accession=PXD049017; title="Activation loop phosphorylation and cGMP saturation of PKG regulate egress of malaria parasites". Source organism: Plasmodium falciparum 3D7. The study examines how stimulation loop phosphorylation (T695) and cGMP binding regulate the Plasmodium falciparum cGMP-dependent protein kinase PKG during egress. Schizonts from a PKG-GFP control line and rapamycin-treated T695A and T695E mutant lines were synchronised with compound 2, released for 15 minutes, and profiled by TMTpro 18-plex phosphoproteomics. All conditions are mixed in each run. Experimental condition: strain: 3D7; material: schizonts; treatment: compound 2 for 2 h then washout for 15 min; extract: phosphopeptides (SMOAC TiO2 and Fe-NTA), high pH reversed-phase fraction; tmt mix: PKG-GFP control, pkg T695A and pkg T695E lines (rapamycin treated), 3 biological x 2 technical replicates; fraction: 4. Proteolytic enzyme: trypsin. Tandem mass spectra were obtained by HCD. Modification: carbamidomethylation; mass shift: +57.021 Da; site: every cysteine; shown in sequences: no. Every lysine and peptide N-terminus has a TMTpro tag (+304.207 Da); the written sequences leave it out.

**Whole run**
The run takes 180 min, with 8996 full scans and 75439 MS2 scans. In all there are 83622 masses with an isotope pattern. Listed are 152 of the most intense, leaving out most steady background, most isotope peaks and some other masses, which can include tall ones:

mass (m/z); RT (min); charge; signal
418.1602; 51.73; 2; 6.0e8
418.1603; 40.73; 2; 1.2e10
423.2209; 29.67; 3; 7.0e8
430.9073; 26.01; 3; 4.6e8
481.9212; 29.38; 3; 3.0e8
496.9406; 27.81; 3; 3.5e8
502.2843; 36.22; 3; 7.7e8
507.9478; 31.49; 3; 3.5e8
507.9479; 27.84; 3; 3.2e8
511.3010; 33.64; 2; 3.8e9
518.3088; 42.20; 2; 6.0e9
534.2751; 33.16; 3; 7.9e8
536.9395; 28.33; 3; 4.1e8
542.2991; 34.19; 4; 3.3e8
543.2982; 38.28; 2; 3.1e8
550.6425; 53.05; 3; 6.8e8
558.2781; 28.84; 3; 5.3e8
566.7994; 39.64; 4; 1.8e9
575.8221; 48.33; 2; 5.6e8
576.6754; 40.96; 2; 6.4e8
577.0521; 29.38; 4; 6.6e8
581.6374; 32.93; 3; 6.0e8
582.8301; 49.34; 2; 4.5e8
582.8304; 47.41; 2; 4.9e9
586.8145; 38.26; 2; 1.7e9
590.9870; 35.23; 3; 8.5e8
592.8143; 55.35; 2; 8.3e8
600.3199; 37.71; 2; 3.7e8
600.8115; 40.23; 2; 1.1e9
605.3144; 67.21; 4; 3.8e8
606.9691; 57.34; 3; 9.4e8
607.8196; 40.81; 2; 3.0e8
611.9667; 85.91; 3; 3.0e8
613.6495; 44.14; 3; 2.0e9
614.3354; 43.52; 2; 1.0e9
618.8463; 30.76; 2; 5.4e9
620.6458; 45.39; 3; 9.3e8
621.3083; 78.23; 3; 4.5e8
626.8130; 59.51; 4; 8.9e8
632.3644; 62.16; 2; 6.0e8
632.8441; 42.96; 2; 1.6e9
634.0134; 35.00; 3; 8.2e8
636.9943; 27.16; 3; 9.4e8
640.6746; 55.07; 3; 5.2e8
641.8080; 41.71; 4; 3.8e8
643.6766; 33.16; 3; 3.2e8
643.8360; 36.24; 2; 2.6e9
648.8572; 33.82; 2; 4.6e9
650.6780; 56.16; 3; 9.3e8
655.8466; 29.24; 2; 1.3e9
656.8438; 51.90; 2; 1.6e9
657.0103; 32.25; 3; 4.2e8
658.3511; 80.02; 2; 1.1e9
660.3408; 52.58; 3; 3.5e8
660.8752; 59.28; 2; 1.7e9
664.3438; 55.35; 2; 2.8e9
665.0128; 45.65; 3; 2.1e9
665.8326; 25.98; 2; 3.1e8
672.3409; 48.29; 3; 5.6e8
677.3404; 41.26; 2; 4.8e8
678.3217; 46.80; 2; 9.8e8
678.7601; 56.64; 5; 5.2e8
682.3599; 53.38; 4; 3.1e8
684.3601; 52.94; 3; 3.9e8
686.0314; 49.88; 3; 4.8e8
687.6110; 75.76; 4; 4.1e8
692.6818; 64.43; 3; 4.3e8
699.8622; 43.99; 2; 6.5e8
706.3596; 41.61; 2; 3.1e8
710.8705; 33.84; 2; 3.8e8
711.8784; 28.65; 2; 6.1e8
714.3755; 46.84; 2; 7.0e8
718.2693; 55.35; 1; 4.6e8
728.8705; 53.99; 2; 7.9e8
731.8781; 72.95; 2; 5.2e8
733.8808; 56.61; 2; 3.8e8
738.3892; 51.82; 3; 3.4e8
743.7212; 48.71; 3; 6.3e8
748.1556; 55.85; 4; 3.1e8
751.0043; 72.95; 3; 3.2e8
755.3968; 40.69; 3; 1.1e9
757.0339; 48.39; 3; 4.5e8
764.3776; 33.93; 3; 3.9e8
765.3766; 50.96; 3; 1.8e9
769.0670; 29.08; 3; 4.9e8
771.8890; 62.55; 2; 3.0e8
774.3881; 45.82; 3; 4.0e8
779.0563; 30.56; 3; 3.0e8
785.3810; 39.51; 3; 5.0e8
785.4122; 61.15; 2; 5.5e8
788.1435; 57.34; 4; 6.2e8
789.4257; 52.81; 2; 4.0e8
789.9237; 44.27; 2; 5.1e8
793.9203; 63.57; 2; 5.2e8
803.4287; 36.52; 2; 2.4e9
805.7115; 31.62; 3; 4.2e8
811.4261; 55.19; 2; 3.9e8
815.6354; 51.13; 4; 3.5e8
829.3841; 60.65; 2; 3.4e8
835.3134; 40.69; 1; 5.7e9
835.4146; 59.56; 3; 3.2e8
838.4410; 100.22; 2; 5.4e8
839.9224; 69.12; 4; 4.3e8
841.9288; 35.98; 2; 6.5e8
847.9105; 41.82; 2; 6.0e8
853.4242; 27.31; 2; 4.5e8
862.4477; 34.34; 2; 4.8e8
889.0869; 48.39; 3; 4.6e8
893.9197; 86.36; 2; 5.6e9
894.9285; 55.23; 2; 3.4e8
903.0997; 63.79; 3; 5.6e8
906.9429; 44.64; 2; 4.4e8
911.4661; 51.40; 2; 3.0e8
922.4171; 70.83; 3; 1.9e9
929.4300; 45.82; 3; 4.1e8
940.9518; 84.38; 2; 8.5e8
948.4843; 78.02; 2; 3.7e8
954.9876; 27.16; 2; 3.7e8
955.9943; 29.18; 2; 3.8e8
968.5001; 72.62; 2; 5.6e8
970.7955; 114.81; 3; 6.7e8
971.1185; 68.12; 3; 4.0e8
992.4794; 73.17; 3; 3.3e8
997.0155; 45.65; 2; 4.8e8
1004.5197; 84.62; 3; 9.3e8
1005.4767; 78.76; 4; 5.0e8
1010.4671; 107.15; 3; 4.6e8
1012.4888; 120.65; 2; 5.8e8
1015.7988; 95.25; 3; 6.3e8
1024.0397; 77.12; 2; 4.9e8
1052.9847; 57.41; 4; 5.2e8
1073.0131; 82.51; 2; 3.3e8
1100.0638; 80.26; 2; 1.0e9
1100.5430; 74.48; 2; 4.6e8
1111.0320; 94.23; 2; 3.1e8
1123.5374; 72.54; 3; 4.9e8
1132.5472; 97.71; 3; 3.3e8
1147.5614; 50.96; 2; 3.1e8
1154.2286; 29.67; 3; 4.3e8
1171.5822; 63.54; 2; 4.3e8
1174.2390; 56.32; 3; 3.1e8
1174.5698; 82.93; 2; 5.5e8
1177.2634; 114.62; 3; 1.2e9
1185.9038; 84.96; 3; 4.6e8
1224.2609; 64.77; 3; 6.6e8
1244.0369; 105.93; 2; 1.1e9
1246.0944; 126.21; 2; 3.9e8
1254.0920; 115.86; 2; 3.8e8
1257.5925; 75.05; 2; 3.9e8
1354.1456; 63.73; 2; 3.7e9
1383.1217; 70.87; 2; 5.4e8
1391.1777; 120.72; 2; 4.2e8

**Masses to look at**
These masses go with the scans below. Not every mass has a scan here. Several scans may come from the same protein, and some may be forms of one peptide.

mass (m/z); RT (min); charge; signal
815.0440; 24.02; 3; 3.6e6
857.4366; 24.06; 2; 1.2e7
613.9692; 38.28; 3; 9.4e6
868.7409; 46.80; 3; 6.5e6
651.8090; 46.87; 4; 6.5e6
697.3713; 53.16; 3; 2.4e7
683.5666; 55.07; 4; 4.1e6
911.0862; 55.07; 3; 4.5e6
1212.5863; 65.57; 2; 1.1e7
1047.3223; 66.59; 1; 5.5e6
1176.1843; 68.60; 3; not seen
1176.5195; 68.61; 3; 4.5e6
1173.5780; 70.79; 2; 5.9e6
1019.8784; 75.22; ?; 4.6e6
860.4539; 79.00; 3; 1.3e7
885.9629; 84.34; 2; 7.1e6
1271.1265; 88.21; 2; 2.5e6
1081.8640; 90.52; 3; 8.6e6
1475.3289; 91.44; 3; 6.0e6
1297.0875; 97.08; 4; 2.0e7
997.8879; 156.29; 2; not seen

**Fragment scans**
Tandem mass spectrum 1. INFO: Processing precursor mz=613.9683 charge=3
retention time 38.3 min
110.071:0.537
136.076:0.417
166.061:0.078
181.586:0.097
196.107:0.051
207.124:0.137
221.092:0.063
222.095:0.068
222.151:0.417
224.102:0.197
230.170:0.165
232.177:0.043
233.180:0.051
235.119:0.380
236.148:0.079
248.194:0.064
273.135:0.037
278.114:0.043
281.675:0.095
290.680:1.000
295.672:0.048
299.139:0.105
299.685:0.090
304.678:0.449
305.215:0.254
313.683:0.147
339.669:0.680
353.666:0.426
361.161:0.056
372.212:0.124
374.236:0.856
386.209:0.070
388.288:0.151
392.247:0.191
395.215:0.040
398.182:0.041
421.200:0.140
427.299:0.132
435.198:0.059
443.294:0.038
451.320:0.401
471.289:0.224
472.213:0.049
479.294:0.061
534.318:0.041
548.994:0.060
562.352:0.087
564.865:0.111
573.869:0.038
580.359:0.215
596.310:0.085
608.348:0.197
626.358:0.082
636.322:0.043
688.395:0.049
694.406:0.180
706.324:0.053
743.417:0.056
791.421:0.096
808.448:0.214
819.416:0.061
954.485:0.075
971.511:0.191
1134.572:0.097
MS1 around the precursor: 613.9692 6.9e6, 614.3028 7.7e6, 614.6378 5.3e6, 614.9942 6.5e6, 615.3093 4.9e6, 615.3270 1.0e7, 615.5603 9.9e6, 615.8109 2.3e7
Possible sequences: {"S(ph)PHYYNNEK": "99%"}
Identified fragments:
m/z 110.071: imm. H
m/z 136.076: imm. Y
m/z 207.124: internal-PH-CO
m/z 235.119: internal-PH
m/z 278.114: internal-YN
m/z 304.678: b3-H3PO4++
m/z 305.215: whole tag
m/z 353.666: b3++
m/z 386.209: b4-H3PO4++
m/z 398.182: internal-PHY
m/z 435.198: b4++
m/z 451.320: y1+
m/z 471.289: b2-H3PO4+
m/z 472.213: b1+
m/z 562.352: y2-H2O+
m/z 580.359: y2+
m/z 608.348: b3-H3PO4+
m/z 636.322: y7++
m/z 694.406: y3+
m/z 706.324: b3+
m/z 791.421: y4-NH3+
m/z 808.448: y4+
m/z 954.485: y5-NH3+
m/z 971.511: y5+
m/z 1134.572: y6+

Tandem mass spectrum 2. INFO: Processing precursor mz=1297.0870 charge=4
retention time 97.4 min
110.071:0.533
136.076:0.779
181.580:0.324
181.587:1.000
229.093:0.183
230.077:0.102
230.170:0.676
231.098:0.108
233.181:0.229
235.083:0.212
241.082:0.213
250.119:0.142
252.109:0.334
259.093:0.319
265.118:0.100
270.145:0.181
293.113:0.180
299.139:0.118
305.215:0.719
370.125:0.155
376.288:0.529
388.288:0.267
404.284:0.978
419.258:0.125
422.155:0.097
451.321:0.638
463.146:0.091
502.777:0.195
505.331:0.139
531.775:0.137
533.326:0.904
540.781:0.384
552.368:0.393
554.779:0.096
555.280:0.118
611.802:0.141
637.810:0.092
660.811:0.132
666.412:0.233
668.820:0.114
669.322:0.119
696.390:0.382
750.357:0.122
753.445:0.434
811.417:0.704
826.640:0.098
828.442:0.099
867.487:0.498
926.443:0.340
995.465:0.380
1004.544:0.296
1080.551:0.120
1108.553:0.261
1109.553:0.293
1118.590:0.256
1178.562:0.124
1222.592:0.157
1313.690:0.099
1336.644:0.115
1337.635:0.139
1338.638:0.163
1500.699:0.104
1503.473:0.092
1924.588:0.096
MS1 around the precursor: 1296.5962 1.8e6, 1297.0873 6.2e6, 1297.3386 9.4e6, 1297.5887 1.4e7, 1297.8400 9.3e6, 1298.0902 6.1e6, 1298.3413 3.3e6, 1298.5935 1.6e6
Possible sequences: {"VEYDDS(ph)LNNYYEEEEEEEEKDNEEEIINHNSNTK": "90%"}
Identified fragments:
m/z 110.071: imm. H
m/z 136.076: imm. Y
m/z 229.093: internal-NN
m/z 230.077: internal-DN
m/z 231.098: internal-EE-CO
m/z 241.082: internal-EE-H2O
m/z 252.109: internal-NH
m/z 259.093: internal-EE
m/z 265.118: internal-EY-CO
m/z 293.113: internal-EY
m/z 305.215: whole tag
m/z 376.288: a1+
m/z 404.284: b1+
m/z 422.155: internal-YEE
m/z 451.321: y1+
m/z 502.777: y6++
m/z 505.331: a2+
m/z 533.326: b2+
m/z 552.368: y2+
m/z 666.412: y3+
m/z 696.390: b3+
m/z 753.445: y4+
m/z 811.417: b4+
m/z 867.487: y5+
m/z 926.443: b5+
m/z 995.465: b6-H3PO4+
m/z 1004.544: y6+
m/z 1108.553: b7-H3PO4+
m/z 1109.553: b7-H3PO4+ 13C
m/z 1118.590: y7+
m/z 1222.592: b8-H3PO4+
m/z 1336.644: b9-H3PO4+

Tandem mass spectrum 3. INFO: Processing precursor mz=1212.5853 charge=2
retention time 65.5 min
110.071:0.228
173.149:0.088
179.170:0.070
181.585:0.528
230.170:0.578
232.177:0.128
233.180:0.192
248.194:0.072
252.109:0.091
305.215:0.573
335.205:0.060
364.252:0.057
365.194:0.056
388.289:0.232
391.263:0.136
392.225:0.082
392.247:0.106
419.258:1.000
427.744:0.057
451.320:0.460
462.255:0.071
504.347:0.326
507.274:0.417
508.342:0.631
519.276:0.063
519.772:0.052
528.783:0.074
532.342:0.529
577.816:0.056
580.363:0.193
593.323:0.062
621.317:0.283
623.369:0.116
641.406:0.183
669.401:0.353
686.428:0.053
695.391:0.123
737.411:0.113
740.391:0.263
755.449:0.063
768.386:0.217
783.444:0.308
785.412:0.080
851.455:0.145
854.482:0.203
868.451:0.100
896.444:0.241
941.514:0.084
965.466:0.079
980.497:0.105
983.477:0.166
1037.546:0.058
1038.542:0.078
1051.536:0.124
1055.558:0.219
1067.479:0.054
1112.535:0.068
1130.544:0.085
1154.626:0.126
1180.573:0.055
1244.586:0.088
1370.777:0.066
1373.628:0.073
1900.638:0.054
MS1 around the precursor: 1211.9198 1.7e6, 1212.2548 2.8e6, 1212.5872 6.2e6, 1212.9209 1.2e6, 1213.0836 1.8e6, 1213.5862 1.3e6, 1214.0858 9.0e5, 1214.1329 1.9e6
Possible sequences: {"SDNFQSFNEAENNDGK": "99%"}
Identified fragments:
m/z 305.215: whole tag
m/z 364.252: a1+
m/z 392.247: b1+
m/z 451.320: y1+
m/z 507.274: b2+
m/z 508.342: y2+
m/z 593.323: a3+
m/z 621.317: b3+
m/z 623.369: y3+
m/z 737.411: y4+
m/z 740.391: a4+
m/z 768.386: b4+
m/z 851.455: y5+
m/z 868.451: a5+
m/z 896.444: b5+
m/z 965.466: b6-H2O+
m/z 980.497: y6+
m/z 983.477: b6+
m/z 1051.536: y7+
m/z 1112.535: b7-H2O+
m/z 1130.544: b7+
m/z 1180.573: y8+
m/z 1244.586: b8+
m/z 1373.628: b9+

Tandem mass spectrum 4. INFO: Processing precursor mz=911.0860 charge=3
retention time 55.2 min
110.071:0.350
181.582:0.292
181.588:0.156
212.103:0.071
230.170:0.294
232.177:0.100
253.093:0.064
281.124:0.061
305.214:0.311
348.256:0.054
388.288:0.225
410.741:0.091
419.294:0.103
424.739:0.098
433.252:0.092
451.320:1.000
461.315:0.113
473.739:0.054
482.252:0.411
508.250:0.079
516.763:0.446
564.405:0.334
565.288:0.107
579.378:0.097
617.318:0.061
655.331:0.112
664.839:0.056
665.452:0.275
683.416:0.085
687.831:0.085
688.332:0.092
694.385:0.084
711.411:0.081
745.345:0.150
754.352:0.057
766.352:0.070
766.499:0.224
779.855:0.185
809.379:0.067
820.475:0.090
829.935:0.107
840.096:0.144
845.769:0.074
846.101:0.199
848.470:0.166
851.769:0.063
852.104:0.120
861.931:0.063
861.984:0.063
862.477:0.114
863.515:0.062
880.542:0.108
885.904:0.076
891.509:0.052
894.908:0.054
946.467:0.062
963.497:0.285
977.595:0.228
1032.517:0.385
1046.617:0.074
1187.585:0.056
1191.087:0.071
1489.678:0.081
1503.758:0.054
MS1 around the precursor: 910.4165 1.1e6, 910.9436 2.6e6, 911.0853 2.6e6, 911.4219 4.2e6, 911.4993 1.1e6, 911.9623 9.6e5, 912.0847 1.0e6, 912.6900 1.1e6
Possible sequences: {"RSYHDS(ph)PMNDS(ph)PNTTLK": "99%"}
Identified fragments:
m/z 110.071: imm. H
m/z 212.103: internal-PN
m/z 253.093: internal-HD
m/z 305.214: whole tag
m/z 424.739: b4++
m/z 451.320: y1+
m/z 461.315: b1+
m/z 473.739: b5-NH3++
m/z 482.252: b5++
m/z 516.763: b6-H3PO4++
m/z 564.405: y2+
m/z 565.288: b7-H3PO4++
m/z 665.452: y3+
m/z 683.416: a3+
m/z 687.831: b9-H3PO4++
m/z 688.332: b9-H3PO4++ 13C
m/z 694.385: b3-NH3+
m/z 711.411: b3+
m/z 745.345: b10-H3PO4++
m/z 766.499: y4+
m/z 820.475: a4+
m/z 848.470: b4+
m/z 863.515: y5-NH3+
m/z 880.542: y5+
m/z 946.467: b5-NH3+
m/z 963.497: b5+
m/z 977.595: y6+
m/z 1032.517: b6-H3PO4+
m/z 1046.617: y7-H3PO4+
m/z 1489.678: b10-H3PO4+

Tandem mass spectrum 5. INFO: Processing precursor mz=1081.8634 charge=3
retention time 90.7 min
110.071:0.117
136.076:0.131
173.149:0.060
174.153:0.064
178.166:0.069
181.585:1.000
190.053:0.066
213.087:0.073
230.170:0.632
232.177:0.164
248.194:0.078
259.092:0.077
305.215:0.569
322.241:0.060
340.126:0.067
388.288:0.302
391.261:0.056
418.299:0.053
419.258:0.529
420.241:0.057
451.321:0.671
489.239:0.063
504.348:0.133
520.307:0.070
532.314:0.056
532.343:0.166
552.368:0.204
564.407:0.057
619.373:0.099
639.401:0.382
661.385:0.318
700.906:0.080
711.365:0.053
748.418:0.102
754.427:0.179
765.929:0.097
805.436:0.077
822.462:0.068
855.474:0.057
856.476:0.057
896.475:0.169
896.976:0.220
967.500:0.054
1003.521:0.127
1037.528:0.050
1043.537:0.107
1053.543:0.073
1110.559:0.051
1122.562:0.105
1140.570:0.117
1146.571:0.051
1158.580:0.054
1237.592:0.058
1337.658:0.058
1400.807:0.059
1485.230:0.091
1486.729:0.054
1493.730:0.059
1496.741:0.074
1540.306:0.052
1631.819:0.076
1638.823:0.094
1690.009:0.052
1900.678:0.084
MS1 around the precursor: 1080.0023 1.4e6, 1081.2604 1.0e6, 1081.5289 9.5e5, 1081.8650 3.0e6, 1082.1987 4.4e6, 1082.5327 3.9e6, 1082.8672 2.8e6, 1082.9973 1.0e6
Possible sequences: {"NIESGKYEFDVDSS(ph)ETDSTK": "75%", "NIESGKYEFDVDS(ph)SETDSTK": "20%"}
These differ only in where the modification sits.
Identified fragments, taking the likeliest candidate:
m/z 136.076: imm. Y
m/z 305.215: whole tag
m/z 391.261: a1+
m/z 419.258: b1+
m/z 451.321: y1+
m/z 504.348: a2+
m/z 532.343: b2+
m/z 552.368: y2+
m/z 619.373: b6++
m/z 639.401: y3+
m/z 661.385: b3+
m/z 700.906: b7++
m/z 748.418: b4+
m/z 754.427: y4+
m/z 805.436: b5+
m/z 855.474: y5+
m/z 856.476: y5+ 13C
m/z 896.475: b10++
m/z 896.976: b10++ 13C
m/z 967.500: y6-NH3+
m/z 1003.521: b12++
m/z 1053.543: y7-H3PO4+
m/z 1140.570: y8-H3PO4+
m/z 1400.807: b7+

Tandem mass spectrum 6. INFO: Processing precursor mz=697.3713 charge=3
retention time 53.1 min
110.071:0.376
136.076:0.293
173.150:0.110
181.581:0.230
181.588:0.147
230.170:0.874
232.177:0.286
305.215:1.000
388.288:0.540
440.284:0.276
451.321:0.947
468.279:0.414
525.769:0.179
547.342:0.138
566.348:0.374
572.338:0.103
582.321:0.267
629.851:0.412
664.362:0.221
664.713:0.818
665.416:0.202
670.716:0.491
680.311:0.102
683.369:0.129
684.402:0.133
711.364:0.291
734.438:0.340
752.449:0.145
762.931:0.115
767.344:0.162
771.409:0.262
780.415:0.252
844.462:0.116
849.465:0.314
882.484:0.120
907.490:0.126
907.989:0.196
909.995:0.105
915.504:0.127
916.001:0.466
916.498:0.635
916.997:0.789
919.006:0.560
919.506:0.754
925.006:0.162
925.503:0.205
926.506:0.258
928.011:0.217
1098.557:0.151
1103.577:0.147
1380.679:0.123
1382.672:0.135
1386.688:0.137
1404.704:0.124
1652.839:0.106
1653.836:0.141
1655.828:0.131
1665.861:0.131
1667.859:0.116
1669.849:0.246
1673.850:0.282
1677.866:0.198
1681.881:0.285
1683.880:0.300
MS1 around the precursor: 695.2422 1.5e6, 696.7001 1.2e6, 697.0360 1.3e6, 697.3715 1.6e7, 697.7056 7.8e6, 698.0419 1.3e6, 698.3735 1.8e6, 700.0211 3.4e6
Possible sequences: {"YNEKDS(ph)VDK": "99%"}
Identified fragments:
m/z 136.076: imm. Y
m/z 305.215: whole tag
m/z 440.284: a1+
m/z 451.321: y1+
m/z 468.279: b1+
m/z 566.348: y2+
m/z 572.338: b4++
m/z 582.321: b2+
m/z 629.851: b5++
m/z 664.362: b6-H3PO4++
m/z 664.713: precursor-H3PO4+++
m/z 665.416: y3+
m/z 683.369: a3+
m/z 711.364: b3+
m/z 734.438: y4-H3PO4+
m/z 762.931: y8-H3PO4++
m/z 771.409: b8-H3PO4++
m/z 849.465: y5-H3PO4+

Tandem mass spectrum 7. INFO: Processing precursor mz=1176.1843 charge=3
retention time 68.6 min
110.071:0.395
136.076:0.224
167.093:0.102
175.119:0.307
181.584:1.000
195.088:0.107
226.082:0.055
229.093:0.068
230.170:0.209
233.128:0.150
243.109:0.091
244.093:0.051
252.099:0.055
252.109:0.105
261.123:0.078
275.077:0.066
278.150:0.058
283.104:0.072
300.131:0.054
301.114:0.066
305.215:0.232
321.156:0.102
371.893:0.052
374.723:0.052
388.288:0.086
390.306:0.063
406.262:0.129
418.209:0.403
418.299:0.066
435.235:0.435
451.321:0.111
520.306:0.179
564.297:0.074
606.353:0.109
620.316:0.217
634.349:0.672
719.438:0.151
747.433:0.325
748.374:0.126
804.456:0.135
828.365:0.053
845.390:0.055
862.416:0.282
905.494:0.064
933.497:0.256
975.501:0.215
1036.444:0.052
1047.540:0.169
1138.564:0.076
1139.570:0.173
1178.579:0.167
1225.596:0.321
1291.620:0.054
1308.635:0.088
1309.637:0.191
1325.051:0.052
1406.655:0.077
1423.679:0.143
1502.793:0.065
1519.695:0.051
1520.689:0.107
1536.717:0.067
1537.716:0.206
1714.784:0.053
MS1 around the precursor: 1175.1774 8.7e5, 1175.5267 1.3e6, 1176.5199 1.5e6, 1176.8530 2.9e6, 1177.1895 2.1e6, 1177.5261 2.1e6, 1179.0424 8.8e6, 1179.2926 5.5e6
Possible sequences: {"TNNIGENMYNQDGHNNT(ph)SYINQGQPYR": "95%"}
Identified fragments:
m/z 110.071: imm. H
m/z 136.076: imm. Y
m/z 167.093: internal-GH-CO
m/z 175.119: y1+
m/z 195.088: internal-GH
m/z 226.082: internal-EN-H2O
m/z 229.093: internal-NN
m/z 233.128: internal-PY-CO
m/z 243.109: internal-NQ
m/z 244.093: internal-EN
m/z 252.109: internal-HN
m/z 261.123: internal-PY
m/z 283.104: internal-GEN-H2O
m/z 300.131: internal-NQG
m/z 301.114: internal-GEN
m/z 305.215: whole tag
m/z 321.156: y2-NH3+
m/z 406.262: b1+
m/z 418.209: y3-NH3+
m/z 435.235: y3+
m/z 520.306: b2+
m/z 606.353: a3+
m/z 620.316: y5+
m/z 634.349: b3+
m/z 719.438: a4+
m/z 747.433: b4+
m/z 748.374: y6+
m/z 804.456: b5+
m/z 845.390: y7-NH3+
m/z 862.416: y7+
m/z 933.497: b6+
m/z 975.501: y8+
m/z 1036.444: y17++
m/z 1047.540: b7+
m/z 1138.564: y9+
m/z 1178.579: b8+
m/z 1225.596: y10+
m/z 1308.635: y11-H3PO4+
m/z 1536.717: y13-H3PO4+

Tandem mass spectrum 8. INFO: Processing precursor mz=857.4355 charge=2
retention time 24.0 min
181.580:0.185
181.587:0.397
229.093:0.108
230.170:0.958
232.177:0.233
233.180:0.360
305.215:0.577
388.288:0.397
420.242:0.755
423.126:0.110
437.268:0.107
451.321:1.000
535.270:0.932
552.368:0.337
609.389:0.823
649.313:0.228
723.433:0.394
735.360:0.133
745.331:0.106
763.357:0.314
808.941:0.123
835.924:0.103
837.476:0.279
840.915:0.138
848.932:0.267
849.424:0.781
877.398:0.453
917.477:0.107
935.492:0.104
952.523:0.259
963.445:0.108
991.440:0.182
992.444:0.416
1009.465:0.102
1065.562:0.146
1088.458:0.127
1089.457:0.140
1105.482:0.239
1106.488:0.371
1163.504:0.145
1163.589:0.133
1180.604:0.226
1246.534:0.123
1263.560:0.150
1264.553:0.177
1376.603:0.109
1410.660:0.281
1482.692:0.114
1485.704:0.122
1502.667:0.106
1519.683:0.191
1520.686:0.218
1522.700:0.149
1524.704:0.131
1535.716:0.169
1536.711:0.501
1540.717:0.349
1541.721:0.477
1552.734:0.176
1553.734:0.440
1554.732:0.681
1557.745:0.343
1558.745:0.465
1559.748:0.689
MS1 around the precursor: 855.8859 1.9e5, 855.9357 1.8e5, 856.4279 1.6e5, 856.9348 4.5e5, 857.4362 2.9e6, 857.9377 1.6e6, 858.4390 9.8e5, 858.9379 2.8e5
Possible sequences: {"DDNNNNNGTK": "99%"}
Identified fragments:
m/z 305.215: whole tag
m/z 420.242: b1+
m/z 451.321: y1+
m/z 535.270: b2+
m/z 552.368: y2+
m/z 609.389: y3+
m/z 649.313: b3+
m/z 723.433: y4+
m/z 735.360: a4+
m/z 763.357: b4+
m/z 837.476: y5+
m/z 848.932: precursor-NH3++
m/z 877.398: b5+
m/z 963.445: a6+
m/z 991.440: b6+
m/z 1065.562: y7+
m/z 1088.458: b7-NH3+
m/z 1089.457: b7-NH3+ 13C
m/z 1105.482: b7+
m/z 1246.534: b9-NH3+
m/z 1263.560: b9+
m/z 1264.553: b9+ 13C

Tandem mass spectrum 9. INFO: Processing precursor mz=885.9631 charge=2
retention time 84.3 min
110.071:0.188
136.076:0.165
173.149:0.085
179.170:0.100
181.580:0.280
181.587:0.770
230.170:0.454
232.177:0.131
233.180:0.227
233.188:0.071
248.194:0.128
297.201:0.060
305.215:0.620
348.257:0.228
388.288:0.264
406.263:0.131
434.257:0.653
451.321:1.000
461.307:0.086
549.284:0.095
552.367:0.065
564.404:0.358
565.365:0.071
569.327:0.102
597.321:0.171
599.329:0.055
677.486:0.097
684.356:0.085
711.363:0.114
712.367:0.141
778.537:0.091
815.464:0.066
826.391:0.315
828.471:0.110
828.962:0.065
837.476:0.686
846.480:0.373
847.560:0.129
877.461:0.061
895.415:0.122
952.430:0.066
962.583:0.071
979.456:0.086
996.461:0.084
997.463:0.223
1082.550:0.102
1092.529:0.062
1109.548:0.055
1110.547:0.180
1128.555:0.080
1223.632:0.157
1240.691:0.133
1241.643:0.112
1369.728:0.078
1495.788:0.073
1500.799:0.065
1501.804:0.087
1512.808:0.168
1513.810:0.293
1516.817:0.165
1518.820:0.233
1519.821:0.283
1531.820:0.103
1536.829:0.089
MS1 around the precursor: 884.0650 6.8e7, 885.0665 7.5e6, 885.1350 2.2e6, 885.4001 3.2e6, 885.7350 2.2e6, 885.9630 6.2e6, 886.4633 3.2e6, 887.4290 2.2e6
Possible sequences: {"EYNDS(ph)TLLK": "98%"}
Identified fragments:
m/z 136.076: imm. Y
m/z 305.215: whole tag
m/z 406.263: a1+
m/z 434.257: b1+
m/z 451.321: y1+
m/z 564.404: y2+
m/z 569.327: a2+
m/z 597.321: b2+
m/z 677.486: y3+
m/z 711.363: b3+
m/z 778.537: y4+
m/z 826.391: b4+
m/z 847.560: y5-H3PO4+
m/z 895.415: b5-H3PO4+
m/z 962.583: y6-H3PO4+
m/z 996.461: b6-H3PO4+
m/z 1109.548: b7-H3PO4+

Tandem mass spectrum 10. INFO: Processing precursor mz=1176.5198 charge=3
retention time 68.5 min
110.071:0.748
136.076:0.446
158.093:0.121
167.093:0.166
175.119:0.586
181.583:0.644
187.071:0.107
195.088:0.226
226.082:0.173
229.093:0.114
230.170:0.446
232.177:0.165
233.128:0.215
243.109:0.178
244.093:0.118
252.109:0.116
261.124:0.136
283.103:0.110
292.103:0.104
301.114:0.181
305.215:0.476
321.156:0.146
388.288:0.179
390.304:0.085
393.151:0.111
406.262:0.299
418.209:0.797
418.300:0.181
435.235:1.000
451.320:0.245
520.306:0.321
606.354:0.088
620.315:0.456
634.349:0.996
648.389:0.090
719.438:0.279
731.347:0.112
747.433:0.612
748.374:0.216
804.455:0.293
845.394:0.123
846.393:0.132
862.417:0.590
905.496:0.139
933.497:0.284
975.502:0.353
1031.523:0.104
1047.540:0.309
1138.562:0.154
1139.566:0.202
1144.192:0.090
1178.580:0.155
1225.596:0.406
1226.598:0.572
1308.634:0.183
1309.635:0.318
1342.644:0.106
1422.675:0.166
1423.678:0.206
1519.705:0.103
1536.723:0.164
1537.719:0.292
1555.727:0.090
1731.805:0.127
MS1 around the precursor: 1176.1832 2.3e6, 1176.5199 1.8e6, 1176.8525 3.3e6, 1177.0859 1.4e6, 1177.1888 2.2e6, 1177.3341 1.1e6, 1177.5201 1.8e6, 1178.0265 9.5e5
Possible sequences: {"TNNIGENMYNQDGHNNT(ph)SYINQGQPYR with an M+1 precursor": "80%", "TNNIGENMYNQDGHNNTS(ph)YINQGQPYR with an M+1 precursor": "20%"}
These differ only in where the modification sits.
Identified fragments, taking the likeliest candidate:
m/z 110.071: imm. H
m/z 136.076: imm. Y
m/z 158.093: y1-NH3+
m/z 167.093: internal-GH-CO
m/z 175.119: y1+
m/z 187.071: internal-GE
m/z 195.088: internal-GH
m/z 226.082: internal-EN-H2O
m/z 229.093: internal-NN
m/z 233.128: internal-PY-CO
m/z 243.109: internal-NQ
m/z 244.093: internal-EN
m/z 252.109: internal-HN
m/z 261.124: internal-PY
m/z 283.103: internal-GEN-H2O
m/z 301.114: internal-GEN
m/z 305.215: whole tag
m/z 321.156: y2-NH3+
m/z 406.262: b1+
m/z 418.209: y3-NH3+
m/z 435.235: y3+
m/z 520.306: b2+
m/z 606.354: a3+
m/z 620.315: y5+
m/z 634.349: b3+
m/z 719.438: a4+
m/z 731.347: y6-NH3+
m/z 747.433: b4+
m/z 748.374: y6+
m/z 804.455: b5+
m/z 845.394: y7-NH3+
m/z 846.393: y7-NH3+ 13C
m/z 862.417: y7+
m/z 905.496: a6+
m/z 933.497: b6+
m/z 975.502: y8+
m/z 1047.540: b7+
m/z 1138.562: y9+
m/z 1139.566: y9+ 13C
m/z 1178.580: b8+
m/z 1225.596: y10+
m/z 1226.598: y10+ 13C
m/z 1308.634: y11-H3PO4+
m/z 1309.635: y11-H3PO4+ 13C
m/z 1422.675: y12-H3PO4+
m/z 1423.678: y12-H3PO4+ 13C
m/z 1536.723: y13-H3PO4+
m/z 1537.719: y13-H3PO4+ 13C

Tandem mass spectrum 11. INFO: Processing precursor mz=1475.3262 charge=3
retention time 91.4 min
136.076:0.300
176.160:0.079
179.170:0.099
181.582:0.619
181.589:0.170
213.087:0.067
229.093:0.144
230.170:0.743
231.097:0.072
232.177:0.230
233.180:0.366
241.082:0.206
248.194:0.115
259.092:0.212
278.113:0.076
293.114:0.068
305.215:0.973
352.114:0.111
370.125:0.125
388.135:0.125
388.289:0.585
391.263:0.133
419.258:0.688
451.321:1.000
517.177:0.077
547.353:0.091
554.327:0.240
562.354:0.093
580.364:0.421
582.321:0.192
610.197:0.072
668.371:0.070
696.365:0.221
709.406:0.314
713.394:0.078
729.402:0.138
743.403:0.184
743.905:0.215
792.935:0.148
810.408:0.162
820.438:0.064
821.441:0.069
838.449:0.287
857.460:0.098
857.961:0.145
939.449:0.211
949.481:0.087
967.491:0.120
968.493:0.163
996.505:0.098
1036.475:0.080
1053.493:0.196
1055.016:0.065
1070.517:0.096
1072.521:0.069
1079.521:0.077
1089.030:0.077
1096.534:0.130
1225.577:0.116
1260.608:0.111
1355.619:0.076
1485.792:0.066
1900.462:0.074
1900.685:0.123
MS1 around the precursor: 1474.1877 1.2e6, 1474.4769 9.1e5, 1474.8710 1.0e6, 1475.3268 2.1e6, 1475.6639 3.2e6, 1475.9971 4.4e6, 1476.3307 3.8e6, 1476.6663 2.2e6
Possible sequences: {"NYNNENKVEYDDS(ph)LNNYYEEEEEEEEK": "55%", "NYNNENKVEYDDSLNNYY(ph)EEEEEEEEK": "25%", "NYNNENKVEYDDSLNNY(ph)YEEEEEEEEK": "15%"}
These differ only in where the modification sits.
Identified fragments, taking the likeliest candidate:
m/z 136.076: imm. Y
m/z 229.093: internal-NN
m/z 231.097: internal-EE-CO
m/z 241.082: internal-EE-H2O
m/z 259.092: internal-EE
m/z 278.113: internal-YN
m/z 293.114: internal-EY
m/z 305.215: whole tag
m/z 370.125: internal-EEE-H2O
m/z 388.135: internal-EEE
m/z 391.263: a1+
m/z 419.258: b1+
m/z 451.321: y1+
m/z 517.177: internal-EEEE
m/z 547.353: internal-NK
m/z 554.327: a2+
m/z 562.354: y2-H2O+
m/z 580.364: y2+
m/z 582.321: b2+
m/z 668.371: a3+
m/z 696.365: b3+
m/z 709.406: y3+
m/z 743.403: b7++
m/z 743.905: b7++ 13C
m/z 792.935: b8++
m/z 810.408: b4+
m/z 820.438: y4-H2O+
m/z 838.449: y4+
m/z 857.460: b9++
m/z 857.961: b9++ 13C
m/z 939.449: b5+
m/z 949.481: y5-H2O+
m/z 967.491: y5+
m/z 996.505: b11++
m/z 1036.475: b6-NH3+
m/z 1053.493: b6+
m/z 1096.534: y6+
m/z 1225.577: y7+
m/z 1485.792: b7+

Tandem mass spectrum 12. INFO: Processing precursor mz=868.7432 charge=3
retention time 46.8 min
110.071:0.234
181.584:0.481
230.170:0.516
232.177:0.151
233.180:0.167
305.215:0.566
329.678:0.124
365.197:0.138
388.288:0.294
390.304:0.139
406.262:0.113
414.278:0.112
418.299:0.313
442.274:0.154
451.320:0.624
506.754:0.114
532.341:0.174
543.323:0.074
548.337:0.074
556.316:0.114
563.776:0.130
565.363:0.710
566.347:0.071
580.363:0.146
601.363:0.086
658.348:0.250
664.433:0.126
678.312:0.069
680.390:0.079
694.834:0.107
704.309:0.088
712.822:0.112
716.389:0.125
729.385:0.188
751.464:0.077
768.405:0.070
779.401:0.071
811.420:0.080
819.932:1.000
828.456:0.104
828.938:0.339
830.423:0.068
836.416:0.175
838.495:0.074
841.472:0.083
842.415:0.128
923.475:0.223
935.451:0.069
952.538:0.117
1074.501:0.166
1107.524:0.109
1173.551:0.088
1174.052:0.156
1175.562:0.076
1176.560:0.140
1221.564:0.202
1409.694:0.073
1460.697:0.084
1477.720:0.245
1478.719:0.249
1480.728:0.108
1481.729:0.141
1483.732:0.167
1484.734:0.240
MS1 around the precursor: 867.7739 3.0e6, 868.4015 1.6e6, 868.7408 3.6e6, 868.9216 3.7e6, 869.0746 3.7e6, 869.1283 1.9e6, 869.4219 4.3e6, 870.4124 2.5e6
Possible sequences: {"HNYSENRNS(ph)YNNFEK": "80%", "HNYS(ph)ENRNSYNNFEK": "15%"}
These differ only in where the modification sits.
Identified fragments, taking the likeliest candidate:
m/z 110.071: imm. H
m/z 305.215: whole tag
m/z 414.278: a1+
m/z 442.274: b1+
m/z 451.320: y1+
m/z 556.316: b2+
m/z 580.363: y2+
m/z 694.834: b9-H3PO4++
m/z 841.472: y4+
m/z 935.451: b5+

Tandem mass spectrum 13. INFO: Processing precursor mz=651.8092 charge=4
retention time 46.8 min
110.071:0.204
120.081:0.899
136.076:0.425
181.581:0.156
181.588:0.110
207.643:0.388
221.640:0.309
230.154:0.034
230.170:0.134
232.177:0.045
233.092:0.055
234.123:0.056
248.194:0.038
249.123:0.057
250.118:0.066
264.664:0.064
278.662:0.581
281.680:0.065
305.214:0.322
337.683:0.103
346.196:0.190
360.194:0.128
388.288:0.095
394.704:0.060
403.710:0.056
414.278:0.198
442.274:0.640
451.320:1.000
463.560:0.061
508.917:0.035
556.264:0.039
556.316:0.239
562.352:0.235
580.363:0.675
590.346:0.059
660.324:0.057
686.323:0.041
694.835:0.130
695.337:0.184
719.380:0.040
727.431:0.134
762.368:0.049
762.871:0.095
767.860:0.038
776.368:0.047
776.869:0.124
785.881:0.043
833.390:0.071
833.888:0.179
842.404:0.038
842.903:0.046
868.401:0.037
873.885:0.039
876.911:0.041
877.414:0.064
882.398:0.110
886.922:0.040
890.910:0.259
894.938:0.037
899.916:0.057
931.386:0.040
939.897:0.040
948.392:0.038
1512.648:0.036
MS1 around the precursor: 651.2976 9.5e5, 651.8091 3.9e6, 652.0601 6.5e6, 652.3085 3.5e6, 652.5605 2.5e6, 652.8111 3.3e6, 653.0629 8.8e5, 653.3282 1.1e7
Possible sequences: {"HNYSENRNS(ph)YNNFEK": "85%", "HNYS(ph)ENRNSYNNFEK": "15%"}
These differ only in where the modification sits.
Identified fragments, taking the likeliest candidate:
m/z 110.071: imm. H
m/z 120.081: imm. F
m/z 136.076: imm. Y
m/z 221.640: b1++
m/z 278.662: b2++
m/z 281.680: y2-H2O++
m/z 305.214: whole tag
m/z 360.194: b3++
m/z 394.704: b4-H2O++
m/z 403.710: b4++
m/z 414.278: a1+
m/z 442.274: b1+
m/z 451.320: y1+
m/z 556.316: b2+
m/z 562.352: y2-H2O+
m/z 580.363: y2+
m/z 660.324: b8++
m/z 694.835: b9-H3PO4++
m/z 695.337: b9-H3PO4++ 13C
m/z 719.380: b3+
m/z 727.431: y3+
m/z 776.368: b10-H3PO4++
m/z 833.390: b11-H3PO4++
m/z 890.910: y11-H2O++
m/z 899.916: y11++

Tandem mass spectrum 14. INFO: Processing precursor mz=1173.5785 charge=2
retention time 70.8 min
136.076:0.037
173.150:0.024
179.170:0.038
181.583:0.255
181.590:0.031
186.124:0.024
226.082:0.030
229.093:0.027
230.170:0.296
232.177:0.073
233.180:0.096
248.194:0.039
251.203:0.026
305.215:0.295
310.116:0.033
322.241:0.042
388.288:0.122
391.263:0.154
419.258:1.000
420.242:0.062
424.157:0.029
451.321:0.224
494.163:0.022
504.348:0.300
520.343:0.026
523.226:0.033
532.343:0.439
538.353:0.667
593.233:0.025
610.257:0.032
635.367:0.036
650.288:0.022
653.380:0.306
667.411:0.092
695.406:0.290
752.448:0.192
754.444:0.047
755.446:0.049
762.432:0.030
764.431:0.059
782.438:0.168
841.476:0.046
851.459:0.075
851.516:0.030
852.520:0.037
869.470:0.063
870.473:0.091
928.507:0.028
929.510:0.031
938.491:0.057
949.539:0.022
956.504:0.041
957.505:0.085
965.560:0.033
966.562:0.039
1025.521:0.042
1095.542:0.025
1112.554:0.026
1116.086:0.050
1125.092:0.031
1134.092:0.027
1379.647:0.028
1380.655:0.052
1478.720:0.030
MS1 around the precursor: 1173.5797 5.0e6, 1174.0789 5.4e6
Possible sequences: {"NIYSSSS(ph)SGNNVVDSK": "65%", "NIYSSSSS(ph)GNNVVDSK": "30%", "NIYSSS(ph)SSGNNVVDSK": "5%"}
These differ only in where the modification sits.
Identified fragments, taking the likeliest candidate:
m/z 136.076: imm. Y
m/z 229.093: internal-NN
m/z 305.215: whole tag
m/z 391.263: a1+
m/z 419.258: b1+
m/z 451.321: y1+
m/z 504.348: a2+
m/z 520.343: y2-H2O+
m/z 532.343: b2+
m/z 538.353: y2+
m/z 635.367: y3-H2O+
m/z 653.380: y3+
m/z 667.411: a3+
m/z 695.406: b3+
m/z 752.448: y4+
m/z 754.444: a4+
m/z 764.431: b4-H2O+
m/z 782.438: b4+
m/z 841.476: a5+
m/z 851.459: b5-H2O+
m/z 851.516: y5+
m/z 869.470: b5+
m/z 928.507: a6+
m/z 929.510: a6+ 13C
m/z 938.491: b6-H2O+
m/z 956.504: b6+
m/z 965.560: y6+
m/z 966.562: y6+ 13C
m/z 1025.521: b7-H3PO4+
m/z 1112.554: b8-H3PO4+

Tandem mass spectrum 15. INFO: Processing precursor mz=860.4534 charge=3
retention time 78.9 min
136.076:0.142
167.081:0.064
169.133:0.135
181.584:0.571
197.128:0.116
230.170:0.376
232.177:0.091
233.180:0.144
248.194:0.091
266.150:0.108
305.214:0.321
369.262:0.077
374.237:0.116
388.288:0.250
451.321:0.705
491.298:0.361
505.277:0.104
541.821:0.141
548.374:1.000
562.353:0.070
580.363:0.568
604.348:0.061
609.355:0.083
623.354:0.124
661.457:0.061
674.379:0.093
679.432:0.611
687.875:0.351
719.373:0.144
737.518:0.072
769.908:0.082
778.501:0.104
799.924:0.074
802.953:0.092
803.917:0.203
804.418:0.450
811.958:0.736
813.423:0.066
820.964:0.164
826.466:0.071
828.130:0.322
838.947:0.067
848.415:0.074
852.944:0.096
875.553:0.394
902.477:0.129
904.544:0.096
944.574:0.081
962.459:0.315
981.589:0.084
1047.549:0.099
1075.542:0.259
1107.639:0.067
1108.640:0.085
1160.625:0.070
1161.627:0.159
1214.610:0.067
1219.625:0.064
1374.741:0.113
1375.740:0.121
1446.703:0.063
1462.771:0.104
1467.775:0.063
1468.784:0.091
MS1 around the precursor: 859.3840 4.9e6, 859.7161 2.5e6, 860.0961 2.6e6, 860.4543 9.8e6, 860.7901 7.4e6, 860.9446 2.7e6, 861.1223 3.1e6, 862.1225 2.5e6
Possible sequences: {"KEDTYEYS(ph)PVVEK": "99%"}
Identified fragments:
m/z 136.076: imm. Y
m/z 305.214: whole tag
m/z 369.262: b1++
m/z 451.321: y1+
m/z 491.298: b3++
m/z 541.821: b4++
m/z 562.353: y2-H2O+
m/z 580.363: y2+
m/z 623.354: b5++
m/z 679.432: y3+
m/z 687.875: b6++
m/z 737.518: b1+
m/z 778.501: y4+
m/z 803.917: b8-H3PO4++
m/z 875.553: y5+
m/z 944.574: y6-H3PO4+
m/z 981.589: b3+
m/z 1107.639: y7-H3PO4+
m/z 1108.640: y7-H3PO4+ 13C
m/z 1374.741: b6+
m/z 1375.740: b6+ 13C

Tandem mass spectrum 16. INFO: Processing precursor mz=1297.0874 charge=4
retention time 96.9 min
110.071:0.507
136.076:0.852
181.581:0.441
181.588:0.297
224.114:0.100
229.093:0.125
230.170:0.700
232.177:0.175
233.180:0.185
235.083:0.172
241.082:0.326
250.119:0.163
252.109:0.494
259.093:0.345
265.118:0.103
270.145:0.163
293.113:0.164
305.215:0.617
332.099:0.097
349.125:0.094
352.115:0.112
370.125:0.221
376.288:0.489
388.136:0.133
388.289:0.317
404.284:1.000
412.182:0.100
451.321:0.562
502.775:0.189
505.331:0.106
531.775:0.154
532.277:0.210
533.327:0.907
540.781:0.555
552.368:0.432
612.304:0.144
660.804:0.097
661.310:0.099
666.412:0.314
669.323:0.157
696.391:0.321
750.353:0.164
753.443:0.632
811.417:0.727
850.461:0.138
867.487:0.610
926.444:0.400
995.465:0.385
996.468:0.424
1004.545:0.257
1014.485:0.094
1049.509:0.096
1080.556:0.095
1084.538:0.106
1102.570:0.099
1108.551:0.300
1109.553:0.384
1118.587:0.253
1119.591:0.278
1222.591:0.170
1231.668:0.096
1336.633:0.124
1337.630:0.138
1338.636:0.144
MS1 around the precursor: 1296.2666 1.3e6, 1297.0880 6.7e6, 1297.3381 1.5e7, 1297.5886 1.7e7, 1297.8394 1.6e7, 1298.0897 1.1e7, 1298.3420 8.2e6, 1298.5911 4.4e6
The same precursor as scan 2 and at about the same time. Recurring here: scan 2's y1+, y2+, y3+, y4+, y5+, y6+, y6++ and y7+.
Possible sequences: {"VEYDDS(ph)LNNYYEEEEEEEEKDNEEEIINHNSNTK": "99%"}
Identified fragments:
m/z 110.071: imm. H
m/z 136.076: imm. Y
m/z 224.114: internal-NH-CO
m/z 229.093: internal-NN
m/z 241.082: internal-EE-H2O
m/z 252.109: internal-NH
m/z 259.093: internal-EE
m/z 265.118: internal-EY-CO
m/z 293.113: internal-EY
m/z 305.215: whole tag
m/z 370.125: internal-EEE-H2O
m/z 376.288: a1+
m/z 388.136: internal-EEE
m/z 404.284: b1+
m/z 451.321: y1+
m/z 502.775: y6++
m/z 505.331: a2+
m/z 533.327: b2+
m/z 552.368: y2+
m/z 666.412: y3+
m/z 696.391: b3+
m/z 753.443: y4+
m/z 811.417: b4+
m/z 850.461: y5-NH3+
m/z 867.487: y5+
m/z 926.444: b5+
m/z 995.465: b6-H3PO4+
m/z 996.468: b6-H3PO4+ 13C
m/z 1004.545: y6+
m/z 1108.551: b7-H3PO4+
m/z 1109.553: b7-H3PO4+ 13C
m/z 1118.587: y7+
m/z 1119.591: y7+ 13C
m/z 1222.591: b8-H3PO4+
m/z 1231.668: y8+
m/z 1336.633: b9-H3PO4+
m/z 1337.630: b9-H3PO4+ 13C
m/z 1338.636: b9-H3PO4+ 13C2

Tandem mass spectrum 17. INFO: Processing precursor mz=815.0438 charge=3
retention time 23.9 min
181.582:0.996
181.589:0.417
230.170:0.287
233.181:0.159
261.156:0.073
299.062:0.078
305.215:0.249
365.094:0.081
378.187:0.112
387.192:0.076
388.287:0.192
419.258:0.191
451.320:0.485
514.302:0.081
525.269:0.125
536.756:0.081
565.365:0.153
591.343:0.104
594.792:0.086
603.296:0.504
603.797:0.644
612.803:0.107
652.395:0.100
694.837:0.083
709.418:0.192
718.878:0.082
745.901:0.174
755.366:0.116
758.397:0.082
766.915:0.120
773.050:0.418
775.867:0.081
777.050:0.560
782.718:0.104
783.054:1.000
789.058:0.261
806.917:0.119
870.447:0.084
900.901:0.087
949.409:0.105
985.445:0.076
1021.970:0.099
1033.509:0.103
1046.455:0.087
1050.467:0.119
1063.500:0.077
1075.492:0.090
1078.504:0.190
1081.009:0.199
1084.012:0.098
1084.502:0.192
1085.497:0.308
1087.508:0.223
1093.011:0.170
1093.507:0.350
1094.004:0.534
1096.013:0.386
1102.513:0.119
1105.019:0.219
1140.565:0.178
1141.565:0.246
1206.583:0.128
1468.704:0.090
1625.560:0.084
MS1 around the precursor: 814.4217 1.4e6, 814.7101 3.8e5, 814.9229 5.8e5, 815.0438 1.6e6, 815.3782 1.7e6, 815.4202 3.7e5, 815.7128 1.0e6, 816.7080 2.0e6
Possible sequences: {"NSANSRDSS(ph)PSSCGSNK": "70%", "NSANSRDS(ph)SPSSCGSNK": "10%", "another sequence or form": "20%"}
These differ only in where the modification sits.
Identified fragments, taking the likeliest candidate:
m/z 305.215: whole tag
m/z 419.258: b1+
m/z 451.320: y1+
m/z 525.269: b7++
m/z 565.365: y2+
m/z 603.296: b9-H3PO4++
m/z 603.797: b9-H3PO4++ 13C
m/z 652.395: y3+
m/z 709.418: y4+
m/z 1140.565: y8+
m/z 1141.565: y8+ 13C

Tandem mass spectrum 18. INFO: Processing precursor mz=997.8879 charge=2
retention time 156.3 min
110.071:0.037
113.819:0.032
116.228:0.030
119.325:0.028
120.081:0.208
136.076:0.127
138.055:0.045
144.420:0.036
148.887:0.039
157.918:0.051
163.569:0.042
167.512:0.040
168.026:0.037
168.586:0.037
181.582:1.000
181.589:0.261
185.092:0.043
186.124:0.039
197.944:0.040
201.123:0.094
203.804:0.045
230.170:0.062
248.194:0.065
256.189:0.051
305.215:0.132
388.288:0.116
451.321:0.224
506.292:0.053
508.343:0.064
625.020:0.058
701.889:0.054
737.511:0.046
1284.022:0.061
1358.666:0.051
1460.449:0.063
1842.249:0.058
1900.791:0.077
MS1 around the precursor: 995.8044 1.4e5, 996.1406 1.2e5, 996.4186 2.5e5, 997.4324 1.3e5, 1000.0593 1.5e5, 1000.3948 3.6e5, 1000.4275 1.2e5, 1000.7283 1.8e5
Possible sequences: none found

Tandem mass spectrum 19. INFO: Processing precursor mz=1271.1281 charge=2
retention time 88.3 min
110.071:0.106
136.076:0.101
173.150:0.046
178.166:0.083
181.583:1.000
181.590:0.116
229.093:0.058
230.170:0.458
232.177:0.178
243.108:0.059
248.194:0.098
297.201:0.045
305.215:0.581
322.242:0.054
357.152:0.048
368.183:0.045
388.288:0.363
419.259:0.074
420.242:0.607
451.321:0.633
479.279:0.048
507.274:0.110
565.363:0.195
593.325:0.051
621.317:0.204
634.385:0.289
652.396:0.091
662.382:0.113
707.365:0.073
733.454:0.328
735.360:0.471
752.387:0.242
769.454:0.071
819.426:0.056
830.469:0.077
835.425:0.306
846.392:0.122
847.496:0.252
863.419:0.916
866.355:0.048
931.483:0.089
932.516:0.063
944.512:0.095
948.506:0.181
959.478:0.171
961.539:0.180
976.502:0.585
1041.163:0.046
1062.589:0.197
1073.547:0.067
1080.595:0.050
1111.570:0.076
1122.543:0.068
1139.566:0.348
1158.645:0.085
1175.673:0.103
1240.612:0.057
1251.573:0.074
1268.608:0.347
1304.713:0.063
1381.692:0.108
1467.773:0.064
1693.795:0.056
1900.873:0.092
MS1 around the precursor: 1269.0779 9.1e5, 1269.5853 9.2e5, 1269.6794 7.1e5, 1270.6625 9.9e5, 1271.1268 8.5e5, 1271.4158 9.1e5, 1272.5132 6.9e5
Possible sequences: {"DSNNQLYELTNNVS(ph)NK": "99%"}
Identified fragments:
m/z 136.076: imm. Y
m/z 229.093: internal-NN
m/z 243.108: internal-NQ
m/z 305.215: whole tag
m/z 357.152: internal-NNQ
m/z 420.242: b1+
m/z 451.321: y1+
m/z 479.279: a2+
m/z 507.274: b2+
m/z 565.363: y2+
m/z 593.325: a3+
m/z 621.317: b3+
m/z 634.385: y3-H3PO4+
m/z 707.365: a4+
m/z 733.454: y4-H3PO4+
m/z 735.360: b4+
m/z 835.425: a5+
m/z 846.392: b5-NH3+
m/z 847.496: y5-H3PO4+
m/z 863.419: b5+
m/z 948.506: a6+
m/z 959.478: b6-NH3+
m/z 961.539: y6-H3PO4+
m/z 976.502: b6+
m/z 1062.589: y7-H3PO4+
m/z 1111.570: a7+
m/z 1122.543: b7-NH3+
m/z 1139.566: b7+
m/z 1175.673: y8-H3PO4+
m/z 1240.612: a8+
m/z 1251.573: b8-NH3+
m/z 1268.608: b8+
m/z 1304.713: y9-H3PO4+
m/z 1381.692: b9+
m/z 1467.773: y10-H3PO4+
m/z 1693.795: b12-NH3+

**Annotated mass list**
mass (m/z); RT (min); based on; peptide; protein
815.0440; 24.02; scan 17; NSANSRDSS(ph)PSSCGSNK (site uncertain); Uncharacterized protein (Q8IAW6)
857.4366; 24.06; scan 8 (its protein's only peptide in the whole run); DDNNNNNGTK; Rhoptry neck protein 6 (O96229) (rests on one peptide)
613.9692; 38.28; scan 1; S(ph)PHYYNNEK; DNA helicase, putative (Q8IDD0)
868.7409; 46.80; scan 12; HNYSENRNS(ph)YNNFEK (site uncertain); DNA helicase, putative (Q8IDD0)
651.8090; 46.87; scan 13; HNYSENRNS(ph)YNNFEK (site uncertain); DNA helicase, putative (Q8IDD0)
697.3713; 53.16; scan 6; YNEKDS(ph)VDK; Uncharacterized protein (Q8IAW6)
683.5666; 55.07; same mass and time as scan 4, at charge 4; RSYHDS(ph)PMNDS(ph)PNTTLK; DNA helicase, putative (Q8IDD0)
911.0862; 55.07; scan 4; RSYHDS(ph)PMNDS(ph)PNTTLK; DNA helicase, putative (Q8IDD0)
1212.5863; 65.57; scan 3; SDNFQSFNEAENNDGK; Uncharacterized protein (Q8IAW6)
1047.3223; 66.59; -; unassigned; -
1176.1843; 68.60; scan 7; TNNIGENMYNQDGHNNT(ph)SYINQGQPYR; Protein transport protein Sec24A (C0H5J6)
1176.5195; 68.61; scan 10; TNNIGENMYNQDGHNNT(ph)SYINQGQPYR with an M+1 precursor (site uncertain); Protein transport protein Sec24A (C0H5J6)
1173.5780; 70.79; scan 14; NIYSSSS(ph)SGNNVVDSK (site uncertain); Protein transport protein Sec24A (C0H5J6)
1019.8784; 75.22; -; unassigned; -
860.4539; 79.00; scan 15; KEDTYEYS(ph)PVVEK; Uncharacterized protein (Q8IAW6)
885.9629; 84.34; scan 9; EYNDS(ph)TLLK; Uncharacterized protein (Q8IAW6)
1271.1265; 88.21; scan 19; DSNNQLYELTNNVS(ph)NK; Uncharacterized protein (Q8IAW6)
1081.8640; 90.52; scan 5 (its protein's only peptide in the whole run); NIESGKYEFDVDSS(ph)ETDSTK (site uncertain); Exported protein 2 (Q8IKC8) (rests on one peptide)
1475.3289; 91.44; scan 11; NYNNENKVEYDDS(ph)LNNYYEEEEEEEEK (site uncertain); Uncharacterized protein (Q8IAW6)
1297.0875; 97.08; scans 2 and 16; VEYDDS(ph)LNNYYEEEEEEEEKDNEEEIINHNSNTK; Uncharacterized protein (Q8IAW6)
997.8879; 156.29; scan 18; unassigned; -

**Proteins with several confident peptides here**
- Scans 1, 4, 12 and 13: 3 peptides of DNA helicase, putative (PF3D7_1357500, Q8IDD0). These scans cover residues 127-135, 153-167 and 879-895 of its 906 residues.
- Scans 2, 3, 6, 9, 11, 15, 16, 17 and 19: 8 peptides of Uncharacterized protein (PF3D7_0813100, Q8IAW6). These scans cover residues 47-55, 81-96, 151-191, 362-374, 393-401, 412-428 and 492-507 of its 662 residues.
- Scans 7, 10 and 14: 2 peptides of Protein transport protein Sec24A (PF3D7_1361100, C0H5J6). These scans cover residues 95-121 and 485-500 of its 940 residues.